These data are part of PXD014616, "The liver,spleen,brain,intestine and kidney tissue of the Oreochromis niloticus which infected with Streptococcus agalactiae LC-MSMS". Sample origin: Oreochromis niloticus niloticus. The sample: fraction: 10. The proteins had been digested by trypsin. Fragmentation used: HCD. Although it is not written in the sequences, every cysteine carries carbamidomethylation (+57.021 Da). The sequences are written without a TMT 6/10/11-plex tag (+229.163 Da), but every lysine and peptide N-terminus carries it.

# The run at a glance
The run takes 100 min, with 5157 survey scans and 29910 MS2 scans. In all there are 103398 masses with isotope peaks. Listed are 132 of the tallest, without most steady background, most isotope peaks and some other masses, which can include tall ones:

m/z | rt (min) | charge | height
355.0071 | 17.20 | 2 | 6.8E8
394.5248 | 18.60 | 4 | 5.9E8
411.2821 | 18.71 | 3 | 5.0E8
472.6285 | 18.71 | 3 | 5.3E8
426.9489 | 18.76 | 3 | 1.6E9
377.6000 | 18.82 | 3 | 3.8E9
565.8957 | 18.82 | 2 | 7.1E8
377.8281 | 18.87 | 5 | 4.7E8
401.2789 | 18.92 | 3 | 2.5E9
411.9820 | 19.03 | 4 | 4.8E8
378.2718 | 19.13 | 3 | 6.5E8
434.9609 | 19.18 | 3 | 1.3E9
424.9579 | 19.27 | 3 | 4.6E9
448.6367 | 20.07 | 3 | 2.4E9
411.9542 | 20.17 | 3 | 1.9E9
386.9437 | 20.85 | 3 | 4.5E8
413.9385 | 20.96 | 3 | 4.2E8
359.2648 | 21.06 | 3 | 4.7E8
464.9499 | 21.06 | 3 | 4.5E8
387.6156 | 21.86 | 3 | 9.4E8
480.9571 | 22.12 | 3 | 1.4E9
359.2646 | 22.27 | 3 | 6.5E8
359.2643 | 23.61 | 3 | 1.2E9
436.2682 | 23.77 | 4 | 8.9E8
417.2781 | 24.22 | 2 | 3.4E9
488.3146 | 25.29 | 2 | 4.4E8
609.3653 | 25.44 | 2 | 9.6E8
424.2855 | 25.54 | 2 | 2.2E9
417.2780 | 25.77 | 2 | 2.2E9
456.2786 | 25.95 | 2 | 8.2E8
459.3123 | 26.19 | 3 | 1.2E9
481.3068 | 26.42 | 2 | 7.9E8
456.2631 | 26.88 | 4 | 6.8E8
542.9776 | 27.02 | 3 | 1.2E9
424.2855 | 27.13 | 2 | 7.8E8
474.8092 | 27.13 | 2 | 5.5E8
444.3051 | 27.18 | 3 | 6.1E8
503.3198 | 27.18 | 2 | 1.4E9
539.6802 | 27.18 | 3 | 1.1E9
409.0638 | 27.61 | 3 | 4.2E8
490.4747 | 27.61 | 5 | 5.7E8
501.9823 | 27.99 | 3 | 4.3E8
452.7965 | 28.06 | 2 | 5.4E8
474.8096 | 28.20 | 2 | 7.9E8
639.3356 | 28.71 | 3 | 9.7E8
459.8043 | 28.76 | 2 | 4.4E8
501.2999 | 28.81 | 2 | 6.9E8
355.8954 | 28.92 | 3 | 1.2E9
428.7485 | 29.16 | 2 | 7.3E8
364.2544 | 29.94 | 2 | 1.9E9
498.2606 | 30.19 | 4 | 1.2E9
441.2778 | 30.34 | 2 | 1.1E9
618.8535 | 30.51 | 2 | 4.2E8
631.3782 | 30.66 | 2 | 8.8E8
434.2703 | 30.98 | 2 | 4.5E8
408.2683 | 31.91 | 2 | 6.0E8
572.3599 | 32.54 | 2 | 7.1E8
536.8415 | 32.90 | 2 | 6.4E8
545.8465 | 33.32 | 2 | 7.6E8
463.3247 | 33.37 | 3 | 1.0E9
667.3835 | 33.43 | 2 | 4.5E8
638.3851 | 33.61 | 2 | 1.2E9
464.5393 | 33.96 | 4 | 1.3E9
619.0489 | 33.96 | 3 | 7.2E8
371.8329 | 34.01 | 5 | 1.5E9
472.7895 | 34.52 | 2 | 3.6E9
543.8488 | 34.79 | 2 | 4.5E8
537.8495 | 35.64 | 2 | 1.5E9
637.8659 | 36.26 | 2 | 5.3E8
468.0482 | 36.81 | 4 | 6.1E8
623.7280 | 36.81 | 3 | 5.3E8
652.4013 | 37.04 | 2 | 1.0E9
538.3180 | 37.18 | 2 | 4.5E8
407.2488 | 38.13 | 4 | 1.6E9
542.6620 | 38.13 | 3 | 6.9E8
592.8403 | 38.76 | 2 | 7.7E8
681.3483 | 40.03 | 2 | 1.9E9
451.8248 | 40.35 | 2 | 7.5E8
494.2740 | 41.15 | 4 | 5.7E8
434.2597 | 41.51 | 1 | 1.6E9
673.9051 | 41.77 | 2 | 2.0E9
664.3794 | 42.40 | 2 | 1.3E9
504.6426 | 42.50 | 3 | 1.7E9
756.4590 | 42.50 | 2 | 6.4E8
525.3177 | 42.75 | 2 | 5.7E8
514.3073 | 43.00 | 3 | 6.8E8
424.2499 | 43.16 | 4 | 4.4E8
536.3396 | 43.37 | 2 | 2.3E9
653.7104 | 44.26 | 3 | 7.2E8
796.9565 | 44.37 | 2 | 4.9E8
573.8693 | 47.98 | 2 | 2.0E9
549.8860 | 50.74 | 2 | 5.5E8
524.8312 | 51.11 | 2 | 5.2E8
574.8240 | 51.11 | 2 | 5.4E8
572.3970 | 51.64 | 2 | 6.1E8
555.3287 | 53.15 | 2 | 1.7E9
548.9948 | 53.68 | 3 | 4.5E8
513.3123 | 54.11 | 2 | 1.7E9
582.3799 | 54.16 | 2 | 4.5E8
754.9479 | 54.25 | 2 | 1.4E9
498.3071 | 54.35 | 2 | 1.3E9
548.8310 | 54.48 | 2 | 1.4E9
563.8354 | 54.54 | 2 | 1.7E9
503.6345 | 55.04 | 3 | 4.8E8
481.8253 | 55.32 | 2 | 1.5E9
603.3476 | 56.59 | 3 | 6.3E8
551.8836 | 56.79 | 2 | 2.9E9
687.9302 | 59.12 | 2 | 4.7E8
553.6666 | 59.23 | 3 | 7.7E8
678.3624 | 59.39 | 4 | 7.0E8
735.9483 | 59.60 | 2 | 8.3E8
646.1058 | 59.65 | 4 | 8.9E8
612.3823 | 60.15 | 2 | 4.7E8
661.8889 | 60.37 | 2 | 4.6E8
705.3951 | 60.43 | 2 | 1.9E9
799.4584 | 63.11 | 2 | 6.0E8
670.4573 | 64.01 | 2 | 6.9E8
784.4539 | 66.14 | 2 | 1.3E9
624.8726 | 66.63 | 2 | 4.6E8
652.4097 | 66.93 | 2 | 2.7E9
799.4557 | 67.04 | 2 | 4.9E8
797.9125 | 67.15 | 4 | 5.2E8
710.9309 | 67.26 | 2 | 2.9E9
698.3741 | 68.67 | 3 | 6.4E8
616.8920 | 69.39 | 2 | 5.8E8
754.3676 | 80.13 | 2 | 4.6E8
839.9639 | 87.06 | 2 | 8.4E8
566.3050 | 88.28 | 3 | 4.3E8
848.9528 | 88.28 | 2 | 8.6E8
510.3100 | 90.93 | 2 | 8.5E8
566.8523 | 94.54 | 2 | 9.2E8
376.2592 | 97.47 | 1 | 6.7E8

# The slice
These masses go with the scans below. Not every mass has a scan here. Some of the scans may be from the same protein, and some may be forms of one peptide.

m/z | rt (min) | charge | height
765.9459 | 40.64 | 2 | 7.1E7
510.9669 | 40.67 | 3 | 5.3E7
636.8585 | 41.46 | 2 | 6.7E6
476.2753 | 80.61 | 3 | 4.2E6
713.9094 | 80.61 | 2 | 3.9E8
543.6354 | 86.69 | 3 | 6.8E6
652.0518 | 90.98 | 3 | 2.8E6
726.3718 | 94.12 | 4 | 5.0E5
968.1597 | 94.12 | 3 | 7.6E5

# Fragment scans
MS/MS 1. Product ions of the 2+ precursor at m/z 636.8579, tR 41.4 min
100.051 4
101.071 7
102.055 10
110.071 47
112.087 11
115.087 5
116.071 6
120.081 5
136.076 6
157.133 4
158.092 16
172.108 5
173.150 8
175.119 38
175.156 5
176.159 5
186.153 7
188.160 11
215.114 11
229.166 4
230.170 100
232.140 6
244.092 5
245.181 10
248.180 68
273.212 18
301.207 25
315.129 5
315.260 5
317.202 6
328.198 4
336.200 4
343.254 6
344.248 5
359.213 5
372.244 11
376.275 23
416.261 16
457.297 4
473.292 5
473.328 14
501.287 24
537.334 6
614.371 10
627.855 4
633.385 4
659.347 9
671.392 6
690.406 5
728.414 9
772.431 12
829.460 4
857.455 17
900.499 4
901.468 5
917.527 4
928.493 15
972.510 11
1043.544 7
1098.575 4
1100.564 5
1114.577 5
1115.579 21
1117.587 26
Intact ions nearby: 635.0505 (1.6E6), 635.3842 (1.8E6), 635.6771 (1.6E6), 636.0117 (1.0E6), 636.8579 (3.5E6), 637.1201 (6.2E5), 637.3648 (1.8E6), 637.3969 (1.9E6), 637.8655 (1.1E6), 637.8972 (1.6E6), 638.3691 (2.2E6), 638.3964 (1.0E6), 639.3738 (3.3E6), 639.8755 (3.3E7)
Peptide: AAEIGGEALGR, 99%
From: Hemoglobin subunit alpha-B (LOC109201896, A0A669CMU2) (or a close relative)
Ion assignments:
100.051 4 ?
101.071 7 ?
102.055 10 imm E
110.071 47 ?
112.087 11 imm R-NH3
115.087 5 ?
116.071 6 ?
120.081 5 ?
136.076 6 ?
157.133 4 ?
158.092 16 y1-NH3
172.108 5 ?
173.150 8 ?
175.119 38 y1
175.156 5 ?
176.159 5 ?
186.153 7 ?
188.160 11 ?
215.114 11 y2-NH3
229.166 4 ?
230.170 100 cleaved tag
232.140 6 y2
244.092 5 internal GGE
245.181 10 ?
248.180 68 ?
273.212 18 a1
301.207 25 b1
315.129 5 internal GGEA
315.260 5 ?
317.202 6 ?
328.198 4 y3-NH3
336.200 4 ?
343.254 6 ?
344.248 5 a2
359.213 5 ?
372.244 11 b2
376.275 23 ?
416.261 16 y4
457.297 4 ?
473.292 5 a3
473.328 14 ?
501.287 24 b3
537.334 6 ?
614.371 10 b4
627.855 4 precursor-H2O²⁺
633.385 4 ?
659.347 9 y7
671.392 6 b5
690.406 5 ?
728.414 9 b6
772.431 12 y8
829.460 4 a7
857.455 17 b7
900.499 4 a8
901.468 5 y9
917.527 4 ?
928.493 15 b8
972.510 11 y10
1043.544 7 ?
1098.575 4 ?
1100.564 5 ?
1114.577 5 ?
1115.579 21 ?
1117.587 26 ?

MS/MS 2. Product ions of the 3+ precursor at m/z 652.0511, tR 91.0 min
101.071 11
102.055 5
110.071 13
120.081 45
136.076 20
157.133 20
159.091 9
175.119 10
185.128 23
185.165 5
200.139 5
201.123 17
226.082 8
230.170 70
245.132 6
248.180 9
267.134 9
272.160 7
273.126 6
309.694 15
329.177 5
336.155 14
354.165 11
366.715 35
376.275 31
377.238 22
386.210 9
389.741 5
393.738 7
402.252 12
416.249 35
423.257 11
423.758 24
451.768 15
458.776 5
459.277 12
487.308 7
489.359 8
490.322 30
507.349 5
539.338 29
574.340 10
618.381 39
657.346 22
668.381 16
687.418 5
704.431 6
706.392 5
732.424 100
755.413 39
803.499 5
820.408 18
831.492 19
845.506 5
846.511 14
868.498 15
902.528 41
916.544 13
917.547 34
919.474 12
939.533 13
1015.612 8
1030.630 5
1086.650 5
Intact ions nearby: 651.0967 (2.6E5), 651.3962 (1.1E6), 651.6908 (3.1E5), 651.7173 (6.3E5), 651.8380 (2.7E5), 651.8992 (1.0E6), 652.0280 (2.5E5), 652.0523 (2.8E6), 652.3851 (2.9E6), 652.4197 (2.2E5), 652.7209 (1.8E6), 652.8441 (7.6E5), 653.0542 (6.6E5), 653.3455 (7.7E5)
Peptide: FLQNVALALSEKY, 99%
From: a variant or close relative of Hemoglobin subunit alpha-B (LOC109201896, A0A669CMU2)
Ion assignments:
101.071 11 imm Q
102.055 5 imm E
110.071 13 ?
120.081 45 imm F
136.076 20 imm Y
157.133 20 internal AL-CO
159.091 9 ?
175.119 10 ?
185.128 23 internal AL
185.165 5 ?
200.139 5 ?
201.123 17 internal LS
226.082 8 ?
230.170 70 cleaved tag
245.132 6 ?
248.180 9 ?
267.134 9 ?
272.160 7 internal ALS
273.126 6 ?
309.694 15 ?
329.177 5 ?
336.155 14 ?
354.165 11 ?
366.715 35 ?
376.275 31 ?
377.238 22 b1
386.210 9 ?
389.741 5 ?
393.738 7 ?
402.252 12 ?
416.249 35 ?
423.257 11 ?
423.758 24 ?
451.768 15 ?
458.776 5 ?
459.277 12 ?
487.308 7 internal EK
489.359 8 ?
490.322 30 b2
507.349 5 ?
539.338 29 y2
574.340 10 internal SEK
618.381 39 b3
657.346 22 ?
668.381 16 y3
687.418 5 ?
704.431 6 a4
706.392 5 ?
732.424 100 b4
755.413 39 y4
803.499 5 a5
820.408 18 ?
831.492 19 b5
845.506 5 ?
846.511 14 ?
868.498 15 y5
902.528 41 b6
916.544 13 ?
917.547 34 ?
919.474 12 ?
939.533 13 y6
1015.612 8 b7
1030.630 5 ?
1086.650 5 b8

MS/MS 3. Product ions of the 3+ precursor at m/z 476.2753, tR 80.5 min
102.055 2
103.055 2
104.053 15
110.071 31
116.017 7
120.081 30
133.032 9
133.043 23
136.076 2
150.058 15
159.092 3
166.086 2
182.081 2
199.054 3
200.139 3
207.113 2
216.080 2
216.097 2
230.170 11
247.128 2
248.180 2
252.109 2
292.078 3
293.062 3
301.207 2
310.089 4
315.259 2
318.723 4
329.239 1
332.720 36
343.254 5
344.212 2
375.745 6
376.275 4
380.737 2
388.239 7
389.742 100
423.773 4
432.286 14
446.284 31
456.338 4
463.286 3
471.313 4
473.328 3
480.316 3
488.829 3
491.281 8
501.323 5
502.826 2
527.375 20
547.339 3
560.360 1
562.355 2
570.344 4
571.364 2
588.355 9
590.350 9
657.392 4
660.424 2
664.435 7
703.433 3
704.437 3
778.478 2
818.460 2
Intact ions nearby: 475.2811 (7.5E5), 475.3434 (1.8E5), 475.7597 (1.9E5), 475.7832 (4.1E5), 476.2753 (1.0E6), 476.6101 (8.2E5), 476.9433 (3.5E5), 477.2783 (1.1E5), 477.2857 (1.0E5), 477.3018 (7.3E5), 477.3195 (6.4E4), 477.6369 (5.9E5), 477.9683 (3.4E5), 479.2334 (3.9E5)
Peptide: ILAHNLILCM, 80% or ILAHNIILCM, 20%
The sequence fits with Ile and with Leu.
From: a variant or close relative of Hemoglobin subunit alpha-B (LOC109201896, A0A669CMU2)
Ion assignments under the best match:
102.055 2 ?
103.055 2 ?
104.053 15 imm M
110.071 31 imm H
116.017 7 ?
120.081 30 ?
133.032 9 ?
133.043 23 imm C(cam)
136.076 2 ?
150.058 15 y1
159.092 3 ?
166.086 2 ?
182.081 2 ?
199.054 3 ?
200.139 3 ?
207.113 2 ?
216.080 2 ?
216.097 2 ?
230.170 11 cleaved tag
247.128 2 ?
248.180 2 ?
252.109 2 internal HN
292.078 3 y2-H2O
293.062 3 ?
301.207 2 ?
310.089 4 y2
315.259 2 a1
318.723 4 ?
329.239 1 ?
332.720 36 b4²⁺
343.254 5 b1
344.212 2 ?
375.745 6 ?
376.275 4 ?
380.737 2 b5-H2O²⁺
388.239 7 ?
389.742 100 b5²⁺
423.773 4 ?
432.286 14 ?
446.284 31 b6²⁺
456.338 4 b2
463.286 3 ?
471.313 4 ?
473.328 3 ?
480.316 3 ?
488.829 3 ?
491.281 8 ?
501.323 5 ?
502.826 2 b7²⁺
527.375 20 b3
547.339 3 ?
560.360 1 ?
562.355 2 ?
570.344 4 ?
571.364 2 ?
588.355 9 ?
590.350 9 ?
657.392 4 ?
660.424 2 ?
664.435 7 b4
703.433 3 ?
704.437 3 ?
778.478 2 b5
818.460 2 ?

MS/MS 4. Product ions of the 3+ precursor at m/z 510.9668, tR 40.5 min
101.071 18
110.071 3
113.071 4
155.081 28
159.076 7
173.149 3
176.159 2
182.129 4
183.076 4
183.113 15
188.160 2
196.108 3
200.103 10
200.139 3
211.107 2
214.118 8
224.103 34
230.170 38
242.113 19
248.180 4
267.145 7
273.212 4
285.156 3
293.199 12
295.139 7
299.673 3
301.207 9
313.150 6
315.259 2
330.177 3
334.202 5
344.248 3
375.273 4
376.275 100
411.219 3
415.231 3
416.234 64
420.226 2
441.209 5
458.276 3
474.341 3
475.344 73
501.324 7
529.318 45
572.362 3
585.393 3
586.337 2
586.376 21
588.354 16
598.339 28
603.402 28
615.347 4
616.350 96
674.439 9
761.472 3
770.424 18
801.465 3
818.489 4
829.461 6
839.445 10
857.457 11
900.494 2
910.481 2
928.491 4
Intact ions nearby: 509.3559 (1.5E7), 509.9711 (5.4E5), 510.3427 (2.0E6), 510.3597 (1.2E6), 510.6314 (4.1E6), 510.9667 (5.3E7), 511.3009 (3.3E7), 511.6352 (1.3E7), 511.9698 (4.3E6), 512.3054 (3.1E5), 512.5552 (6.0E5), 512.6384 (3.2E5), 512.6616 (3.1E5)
Peptide: ADLSPGSAQVK, 99%
From: Hemoglobin subunit alpha-B (LOC109201896, A0A669CMU2) (or a close relative)
Ion assignments:
101.071 18 imm Q
110.071 3 ?
113.071 4 ?
155.081 28 internal PG
159.076 7 internal SA
173.149 3 ?
176.159 2 ?
182.129 4 ?
183.076 4 ?
183.113 15 ?
188.160 2 ?
196.108 3 ?
200.103 10 internal AQ
200.139 3 ?
211.107 2 ?
214.118 8 ?
224.103 34 internal SPG-H2O
230.170 38 cleaved tag
242.113 19 internal SPG
248.180 4 ?
267.145 7 ?
273.212 4 a1
285.156 3 ?
293.199 12 ?
295.139 7 ?
299.673 3 ?
301.207 9 b1
313.150 6 internal PGSA
315.259 2 ?
330.177 3 ?
334.202 5 ?
344.248 3 ?
375.273 4 ?
376.275 100 y1
411.219 3 ?
415.231 3 ?
416.234 64 b2
420.226 2 ?
441.209 5 internal PGSAQ
458.276 3 y7²⁺
474.341 3 ?
475.344 73 y2
501.324 7 a3
529.318 45 b3
572.362 3 ?
585.393 3 y3-H2O
586.337 2 ?
586.376 21 y3-NH3
588.354 16 a4
598.339 28 b4-H2O
603.402 28 y3
615.347 4 ?
616.350 96 b4
674.439 9 y4
761.472 3 y5
770.424 18 b6
801.465 3 y6-NH3
818.489 4 y6
829.461 6 a7
839.445 10 b7-H2O
857.457 11 b7
900.494 2 a8
910.481 2 b8-H2O
928.491 4 b8

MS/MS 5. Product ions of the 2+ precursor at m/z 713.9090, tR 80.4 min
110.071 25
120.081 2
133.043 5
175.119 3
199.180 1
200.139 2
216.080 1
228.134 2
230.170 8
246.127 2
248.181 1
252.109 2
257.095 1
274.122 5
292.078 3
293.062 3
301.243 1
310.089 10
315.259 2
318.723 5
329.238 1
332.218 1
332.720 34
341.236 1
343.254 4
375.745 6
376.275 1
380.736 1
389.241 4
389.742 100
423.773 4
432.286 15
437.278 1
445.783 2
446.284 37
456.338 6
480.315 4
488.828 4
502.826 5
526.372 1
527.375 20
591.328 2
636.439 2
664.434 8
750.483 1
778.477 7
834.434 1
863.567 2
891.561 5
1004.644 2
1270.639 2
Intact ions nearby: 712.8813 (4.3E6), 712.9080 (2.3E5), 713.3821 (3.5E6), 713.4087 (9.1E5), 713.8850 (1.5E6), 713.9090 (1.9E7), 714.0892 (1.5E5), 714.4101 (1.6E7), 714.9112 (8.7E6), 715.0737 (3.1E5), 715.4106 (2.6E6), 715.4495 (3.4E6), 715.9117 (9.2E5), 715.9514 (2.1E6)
Peptide: ILAHNLILCM, 80% or ILAHNIILCM, 20%
The sequence fits with Ile and with Leu.
From: a variant or close relative of Hemoglobin subunit alpha-B (LOC109201896, A0A669CMU2)
Ion assignments under the best match:
110.071 25 imm H
120.081 2 ?
133.043 5 imm C(cam)
175.119 3 ?
199.180 1 ?
200.139 2 internal NL-CO
216.080 1 ?
228.134 2 internal NL
230.170 8 cleaved tag
246.127 2 internal LC-CO
248.181 1 ?
252.109 2 internal HN
257.095 1 ?
274.122 5 internal LC
292.078 3 y2-H2O
293.062 3 ?
301.243 1 ?
310.089 10 y2
315.259 2 a1
318.723 5 ?
329.238 1 ?
332.218 1 ?
332.720 34 ?
341.236 1 ?
343.254 4 b1
375.745 6 ?
376.275 1 ?
380.736 1 b5-H2O²⁺
389.241 4 ?
389.742 100 b5²⁺
423.773 4 ?
432.286 15 ?
437.278 1 b6-H2O²⁺
445.783 2 ?
446.284 37 b6²⁺
456.338 6 b2
480.315 4 ?
488.828 4 ?
502.826 5 b7²⁺
526.372 1 ?
527.375 20 b3
591.328 2 ?
636.439 2 a4
664.434 8 b4
750.483 1 a5
778.477 7 b5
834.434 1 ?
863.567 2 a6
891.561 5 b6
1004.644 2 b7
1270.639 2 ?

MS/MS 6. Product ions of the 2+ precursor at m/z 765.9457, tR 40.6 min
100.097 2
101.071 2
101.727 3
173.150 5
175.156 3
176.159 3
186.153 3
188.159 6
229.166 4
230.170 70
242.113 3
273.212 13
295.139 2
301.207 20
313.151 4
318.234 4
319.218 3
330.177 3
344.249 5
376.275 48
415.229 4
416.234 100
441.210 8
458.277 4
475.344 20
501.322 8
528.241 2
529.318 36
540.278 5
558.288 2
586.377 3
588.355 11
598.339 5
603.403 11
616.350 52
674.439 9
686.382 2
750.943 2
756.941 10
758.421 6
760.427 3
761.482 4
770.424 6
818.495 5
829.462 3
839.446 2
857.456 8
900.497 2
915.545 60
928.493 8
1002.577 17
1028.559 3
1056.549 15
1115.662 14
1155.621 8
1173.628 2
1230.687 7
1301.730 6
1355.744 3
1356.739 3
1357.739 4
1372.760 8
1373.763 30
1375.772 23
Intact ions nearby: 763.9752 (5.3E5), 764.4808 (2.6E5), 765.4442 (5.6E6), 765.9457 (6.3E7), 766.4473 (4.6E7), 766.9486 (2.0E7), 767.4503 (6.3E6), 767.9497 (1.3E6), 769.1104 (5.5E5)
The same neutral mass as scan 4, in a different charge state and at about the same time. The peaks in common include scan 4's b7, b8, y1, y2, y3, y4, y6 and y7²⁺.
Peptide: ADLSPGSAQVK, 99%
From: Hemoglobin subunit alpha-B (LOC109201896, A0A669CMU2) (or a close relative)
Ion assignments:
100.097 2 ?
101.071 2 imm Q
101.727 3 ?
173.150 5 ?
175.156 3 ?
176.159 3 ?
186.153 3 ?
188.159 6 ?
229.166 4 ?
230.170 70 cleaved tag
242.113 3 internal SPG
273.212 13 a1
295.139 2 ?
301.207 20 b1
313.151 4 internal PGSA
318.234 4 ?
319.218 3 ?
330.177 3 ?
344.249 5 ?
376.275 48 y1
415.229 4 ?
416.234 100 b2
441.210 8 internal PGSAQ
458.277 4 y7²⁺
475.344 20 y2
501.322 8 a3
528.241 2 ?
529.318 36 b3
540.278 5 internal PGSAQV
558.288 2 ?
586.377 3 y3-NH3
588.355 11 a4
598.339 5 b4-H2O
603.403 11 y3
616.350 52 b4
674.439 9 y4
686.382 2 ?
750.943 2 ?
756.941 10 precursor-H2O²⁺
758.421 6 ?
760.427 3 ?
761.482 4 ?
770.424 6 b6
818.495 5 y6
829.462 3 a7
839.446 2 b7-H2O
857.456 8 b7
900.497 2 a8
915.545 60 y7
928.493 8 b8
1002.577 17 y8
1028.559 3 a9
1056.549 15 b9
1115.662 14 y9
1155.621 8 b10
1173.628 2 ?
1230.687 7 y10
1301.730 6 ?
1355.744 3 ?
1356.739 3 ?
1357.739 4 ?
1372.760 8 ?
1373.763 30 ?
1375.772 23 ?

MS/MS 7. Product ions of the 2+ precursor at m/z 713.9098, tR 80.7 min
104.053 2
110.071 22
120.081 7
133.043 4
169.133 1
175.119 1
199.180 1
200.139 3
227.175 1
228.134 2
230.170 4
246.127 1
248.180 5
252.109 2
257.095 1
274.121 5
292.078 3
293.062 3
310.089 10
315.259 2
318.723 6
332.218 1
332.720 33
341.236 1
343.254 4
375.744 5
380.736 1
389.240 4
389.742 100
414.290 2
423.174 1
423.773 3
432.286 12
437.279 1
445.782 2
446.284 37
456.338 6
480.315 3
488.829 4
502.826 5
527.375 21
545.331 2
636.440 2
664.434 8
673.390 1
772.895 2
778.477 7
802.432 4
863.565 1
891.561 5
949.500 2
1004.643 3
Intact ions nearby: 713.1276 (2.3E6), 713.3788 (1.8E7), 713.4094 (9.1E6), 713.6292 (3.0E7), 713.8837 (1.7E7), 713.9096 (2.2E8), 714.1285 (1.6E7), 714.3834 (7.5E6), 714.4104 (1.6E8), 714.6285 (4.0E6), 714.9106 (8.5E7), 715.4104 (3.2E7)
Peptide: ILAHNLILCM, 80% or ILAHNIILCM, 20%
The sequence fits with Ile and with Leu.
From: a variant or close relative of Hemoglobin subunit alpha-B (LOC109201896, A0A669CMU2)
Ion assignments under the best match:
104.053 2 imm M
110.071 22 imm H
120.081 7 ?
133.043 4 imm C(cam)
169.133 1 ?
175.119 1 ?
199.180 1 internal LI-CO
200.139 3 internal NL-CO
227.175 1 internal LI
228.134 2 internal NL
230.170 4 cleaved tag
246.127 1 internal LC-CO
248.180 5 ?
252.109 2 internal HN
257.095 1 ?
274.121 5 internal LC
292.078 3 y2-H2O
293.062 3 ?
310.089 10 y2
315.259 2 a1
318.723 6 ?
332.218 1 ?
332.720 33 ?
341.236 1 ?
343.254 4 b1
375.744 5 ?
380.736 1 b5-H2O²⁺
389.240 4 ?
389.742 100 b5²⁺
414.290 2 ?
423.174 1 y3
423.773 3 ?
432.286 12 ?
437.279 1 b6-H2O²⁺
445.782 2 ?
446.284 37 b6²⁺
456.338 6 b2
480.315 3 ?
488.829 4 ?
502.826 5 b7²⁺
527.375 21 b3
545.331 2 ?
636.440 2 a4
664.434 8 b4
673.390 1 ?
772.895 2 ?
778.477 7 b5
802.432 4 ?
863.565 1 a6
891.561 5 b6
949.500 2 ?
1004.643 3 b7

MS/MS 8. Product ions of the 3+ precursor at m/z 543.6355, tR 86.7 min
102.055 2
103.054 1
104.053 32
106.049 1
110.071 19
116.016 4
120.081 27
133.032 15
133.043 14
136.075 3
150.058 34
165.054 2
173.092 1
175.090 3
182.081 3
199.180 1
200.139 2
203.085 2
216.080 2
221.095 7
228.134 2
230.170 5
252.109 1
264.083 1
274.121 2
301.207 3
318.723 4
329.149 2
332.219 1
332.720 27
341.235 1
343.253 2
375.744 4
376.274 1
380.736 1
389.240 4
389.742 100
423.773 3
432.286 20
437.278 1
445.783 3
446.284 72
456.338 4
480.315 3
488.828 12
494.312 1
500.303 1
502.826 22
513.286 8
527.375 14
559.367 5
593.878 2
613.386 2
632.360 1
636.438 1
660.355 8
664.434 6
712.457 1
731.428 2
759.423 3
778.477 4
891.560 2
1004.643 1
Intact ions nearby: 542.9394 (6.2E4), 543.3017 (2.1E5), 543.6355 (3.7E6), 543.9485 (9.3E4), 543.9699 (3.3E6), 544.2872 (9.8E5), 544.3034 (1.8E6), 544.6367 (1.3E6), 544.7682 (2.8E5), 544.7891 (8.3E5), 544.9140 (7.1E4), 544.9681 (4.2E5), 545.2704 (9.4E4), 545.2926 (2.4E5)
Peptide: ILAHNLILCMAM, 80% or ILAHNIILCMAM, 20%
The sequence fits with Ile and with Leu.
From: a variant or close relative of Hemoglobin subunit alpha-B (LOC109201896, A0A669CMU2)
Ion assignments under the best match:
102.055 2 ?
103.054 1 ?
104.053 32 imm M
106.049 1 ?
110.071 19 imm H
116.016 4 ?
120.081 27 ?
133.032 15 ?
133.043 14 imm C(cam)
136.075 3 ?
150.058 34 y1
165.054 2 ?
173.092 1 ?
175.090 3 ?
182.081 3 ?
199.180 1 ?
200.139 2 internal NL-CO
203.085 2 y2-H2O
216.080 2 ?
221.095 7 y2
228.134 2 internal NL
230.170 5 cleaved tag
252.109 1 internal HN
264.083 1 ?
274.121 2 internal LC
301.207 3 ?
318.723 4 ?
329.149 2 ?
332.219 1 ?
332.720 27 b4²⁺
341.235 1 ?
343.253 2 b1
375.744 4 ?
376.274 1 ?
380.736 1 b5-H2O²⁺
389.240 4 ?
389.742 100 b5²⁺
423.773 3 ?
432.286 20 ?
437.278 1 b6-H2O²⁺
445.783 3 ?
446.284 72 b6²⁺
456.338 4 b2
480.315 3 ?
488.828 12 ?
494.312 1 b7-NH3²⁺
500.303 1 ?
502.826 22 b7²⁺
513.286 8 ?
527.375 14 b3
559.367 5 b8²⁺
593.878 2 ?
613.386 2 ?
632.360 1 ?
636.438 1 a4
660.355 8 ?
664.434 6 b4
712.457 1 ?
731.428 2 ?
759.423 3 ?
778.477 4 b5
891.560 2 b6
1004.643 1 b7

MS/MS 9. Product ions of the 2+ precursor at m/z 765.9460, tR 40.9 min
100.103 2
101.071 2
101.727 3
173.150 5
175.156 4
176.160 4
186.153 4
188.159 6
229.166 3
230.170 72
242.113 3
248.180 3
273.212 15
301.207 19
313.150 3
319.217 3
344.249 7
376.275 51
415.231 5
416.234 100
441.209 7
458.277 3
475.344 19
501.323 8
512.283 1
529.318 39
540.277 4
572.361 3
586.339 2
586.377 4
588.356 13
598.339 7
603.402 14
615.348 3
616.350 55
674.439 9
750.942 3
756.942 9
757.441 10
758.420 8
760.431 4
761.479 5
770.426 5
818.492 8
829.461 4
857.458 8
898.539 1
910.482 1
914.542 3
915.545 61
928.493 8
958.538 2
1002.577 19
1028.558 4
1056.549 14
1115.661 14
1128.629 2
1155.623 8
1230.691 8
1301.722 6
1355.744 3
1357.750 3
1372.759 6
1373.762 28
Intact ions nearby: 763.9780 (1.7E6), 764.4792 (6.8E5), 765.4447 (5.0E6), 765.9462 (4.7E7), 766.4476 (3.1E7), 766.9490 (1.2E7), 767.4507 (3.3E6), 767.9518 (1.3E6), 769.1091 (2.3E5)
The same precursor as scan 6 and at about the same time. The peaks in common include scan 6's y3, y4, y6, y7, y7²⁺, y8, y9 and y10.
Peptide: ADLSPGSAQVK, 99%
From: Hemoglobin subunit alpha-B (LOC109201896, A0A669CMU2) (or a close relative)
Ion assignments:
100.103 2 ?
101.071 2 imm Q
101.727 3 ?
173.150 5 ?
175.156 4 ?
176.160 4 ?
186.153 4 ?
188.159 6 ?
229.166 3 ?
230.170 72 cleaved tag
242.113 3 internal SPG
248.180 3 ?
273.212 15 a1
301.207 19 b1
313.150 3 internal PGSA
319.217 3 ?
344.249 7 ?
376.275 51 y1
415.231 5 ?
416.234 100 b2
441.209 7 internal PGSAQ
458.277 3 y7²⁺
475.344 19 y2
501.323 8 a3
512.283 1 ?
529.318 39 b3
540.277 4 internal PGSAQV
572.361 3 ?
586.339 2 ?
586.377 4 y3-NH3
588.356 13 a4
598.339 7 b4-H2O
603.402 14 y3
615.348 3 ?
616.350 55 b4
674.439 9 y4
750.942 3 ?
756.942 9 precursor-H2O²⁺
757.441 10 precursor-NH3²⁺
758.420 8 ?
760.431 4 ?
761.479 5 ?
770.426 5 b6
818.492 8 y6
829.461 4 a7
857.458 8 b7
898.539 1 ?
910.482 1 b8-H2O
914.542 3 ?
915.545 61 y7
928.493 8 b8
958.538 2 ?
1002.577 19 y8
1028.558 4 a9
1056.549 14 b9
1115.661 14 y9
1128.629 2 ?
1155.623 8 b10
1230.691 8 y10
1301.722 6 ?
1355.744 3 ?
1357.750 3 ?
1372.759 6 ?
1373.762 28 ?

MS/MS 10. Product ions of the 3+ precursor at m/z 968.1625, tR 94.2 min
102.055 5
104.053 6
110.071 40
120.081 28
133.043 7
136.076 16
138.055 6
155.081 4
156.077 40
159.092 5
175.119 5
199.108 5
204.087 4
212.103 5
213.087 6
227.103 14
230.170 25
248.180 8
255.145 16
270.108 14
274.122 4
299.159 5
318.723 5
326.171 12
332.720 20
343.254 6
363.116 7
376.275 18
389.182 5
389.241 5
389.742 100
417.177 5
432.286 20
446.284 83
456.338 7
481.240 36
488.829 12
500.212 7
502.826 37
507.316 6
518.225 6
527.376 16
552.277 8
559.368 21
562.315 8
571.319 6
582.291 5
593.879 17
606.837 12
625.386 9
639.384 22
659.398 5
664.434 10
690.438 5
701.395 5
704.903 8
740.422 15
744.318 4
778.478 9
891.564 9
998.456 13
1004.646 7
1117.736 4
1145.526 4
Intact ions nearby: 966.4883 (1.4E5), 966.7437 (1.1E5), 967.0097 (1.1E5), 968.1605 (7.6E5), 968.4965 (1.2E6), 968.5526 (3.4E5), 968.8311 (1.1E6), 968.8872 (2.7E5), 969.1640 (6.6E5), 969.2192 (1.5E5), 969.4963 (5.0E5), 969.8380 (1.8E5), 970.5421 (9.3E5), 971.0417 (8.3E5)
Peptide: ILAHNLILCMAMFFPGDFTPEVH, 99%
From: a variant or close relative of Hemoglobin subunit alpha-B (LOC109201896, A0A669CMU2)
Ion assignments:
102.055 5 imm E
104.053 6 imm M
110.071 40 imm H
120.081 28 imm F
133.043 7 imm C(cam)
136.076 16 ?
138.055 6 ?
155.081 4 internal PG
156.077 40 y1
159.092 5 ?
175.119 5 ?
199.108 5 internal TP
204.087 4 ?
212.103 5 ?
213.087 6 ?
227.103 14 internal PE
230.170 25 cleaved tag
248.180 8 ?
255.145 16 y2
270.108 14 internal PGD
274.122 4 internal LC
299.159 5 ?
318.723 5 ?
326.171 12 internal PEV
332.720 20 b4²⁺
343.254 6 b1
363.116 7 internal CMA
376.275 18 ?
389.182 5 ?
389.241 5 ?
389.742 100 b5²⁺
417.177 5 internal FPGD
432.286 20 ?
446.284 83 b6²⁺
456.338 7 b2
481.240 36 y4
488.829 12 ?
500.212 7 ?
502.826 37 b7²⁺
507.316 6 ?
518.225 6 internal PGDFT
527.376 16 b3
552.277 8 ?
559.368 21 b8²⁺
562.315 8 ?
571.319 6 ?
582.291 5 y5
593.879 17 ?
606.837 12 ?
625.386 9 ?
639.384 22 b9²⁺
659.398 5 ?
664.434 10 b4
690.438 5 ?
701.395 5 ?
704.903 8 b10²⁺
740.422 15 b11²⁺
744.318 4 ?
778.478 9 b5
891.564 9 b6
998.456 13 y9
1004.646 7 b7
1117.736 4 b8
1145.526 4 y10

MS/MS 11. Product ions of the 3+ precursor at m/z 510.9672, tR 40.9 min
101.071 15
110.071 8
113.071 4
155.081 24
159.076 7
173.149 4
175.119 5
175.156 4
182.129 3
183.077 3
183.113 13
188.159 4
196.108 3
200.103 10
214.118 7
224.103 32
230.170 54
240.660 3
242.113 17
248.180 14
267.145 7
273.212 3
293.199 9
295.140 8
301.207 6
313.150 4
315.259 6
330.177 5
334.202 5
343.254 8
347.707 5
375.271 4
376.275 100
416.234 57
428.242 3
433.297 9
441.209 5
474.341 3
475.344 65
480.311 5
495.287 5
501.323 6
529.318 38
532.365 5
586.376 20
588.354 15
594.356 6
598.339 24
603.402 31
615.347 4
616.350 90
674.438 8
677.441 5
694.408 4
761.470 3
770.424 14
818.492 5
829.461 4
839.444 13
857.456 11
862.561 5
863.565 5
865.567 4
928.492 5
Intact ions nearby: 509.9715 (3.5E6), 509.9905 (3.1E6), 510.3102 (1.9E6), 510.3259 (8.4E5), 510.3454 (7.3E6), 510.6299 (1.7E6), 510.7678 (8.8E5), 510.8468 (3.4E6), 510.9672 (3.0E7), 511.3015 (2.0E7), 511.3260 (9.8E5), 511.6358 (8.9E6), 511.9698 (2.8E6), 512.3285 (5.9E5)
The same precursor as scan 4 and at about the same time. The peaks in common include that scan's b7, b8, y1, y2, y3, y4, y5 and y6.
Peptide: ADLSPGSAQVK, 99%
From: Hemoglobin subunit alpha-B (LOC109201896, A0A669CMU2) (or a close relative)
Ion assignments:
101.071 15 imm Q
110.071 8 ?
113.071 4 ?
155.081 24 internal PG
159.076 7 internal SA
173.149 4 ?
175.119 5 ?
175.156 4 ?
182.129 3 ?
183.077 3 ?
183.113 13 ?
188.159 4 ?
196.108 3 ?
200.103 10 internal AQ
214.118 7 ?
224.103 32 internal SPG-H2O
230.170 54 cleaved tag
240.660 3 ?
242.113 17 internal SPG
248.180 14 ?
267.145 7 ?
273.212 3 a1
293.199 9 ?
295.140 8 ?
301.207 6 b1
313.150 4 internal PGSA
315.259 6 ?
330.177 5 ?
334.202 5 ?
343.254 8 ?
347.707 5 ?
375.271 4 ?
376.275 100 y1
416.234 57 b2
428.242 3 ?
433.297 9 ?
441.209 5 internal PGSAQ
474.341 3 ?
475.344 65 y2
480.311 5 ?
495.287 5 ?
501.323 6 a3
529.318 38 b3
532.365 5 ?
586.376 20 y3-NH3
588.354 15 a4
594.356 6 ?
598.339 24 b4-H2O
603.402 31 y3
615.347 4 ?
616.350 90 b4
674.438 8 y4
677.441 5 ?
694.408 4 ?
761.470 3 y5
770.424 14 b6
818.492 5 y6
829.461 4 a7
839.444 13 b7-H2O
857.456 11 b7
862.561 5 ?
863.565 5 ?
865.567 4 ?
928.492 5 b8

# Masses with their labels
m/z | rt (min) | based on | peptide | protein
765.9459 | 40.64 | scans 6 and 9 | ADLSPGSAQVK | Hemoglobin subunit alpha-B (A0A669CMU2) (or a close relative)
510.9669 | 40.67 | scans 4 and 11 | ADLSPGSAQVK | Hemoglobin subunit alpha-B (A0A669CMU2) (or a close relative)
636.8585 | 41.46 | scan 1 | AAEIGGEALGR | Hemoglobin subunit alpha-B (A0A669CMU2) (or a close relative)
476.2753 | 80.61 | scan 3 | ILAHNLILCM (I or L uncertain) | a variant or close relative of Hemoglobin subunit alpha-B (A0A669CMU2)
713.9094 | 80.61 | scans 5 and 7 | ILAHNLILCM (I or L uncertain) | a variant or close relative of Hemoglobin subunit alpha-B (A0A669CMU2)
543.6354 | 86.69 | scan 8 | ILAHNLILCMAM (I or L uncertain) | a variant or close relative of Hemoglobin subunit alpha-B (A0A669CMU2)
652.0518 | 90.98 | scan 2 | FLQNVALALSEKY | a variant or close relative of Hemoglobin subunit alpha-B (A0A669CMU2)
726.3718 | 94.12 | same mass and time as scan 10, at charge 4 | ILAHNLILCMAMFFPGDFTPEVH | a variant or close relative of Hemoglobin subunit alpha-B (A0A669CMU2)
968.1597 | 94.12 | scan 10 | ILAHNLILCMAMFFPGDFTPEVH | a variant or close relative of Hemoglobin subunit alpha-B (A0A669CMU2)

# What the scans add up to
- Scans 1, 2, 3, 4, 5, 6, 7, 8, 9, 10 and 11: 6 peptides of Hemoglobin subunit alpha-B (LOC109201896, A0A669CMU2) or of its close relatives.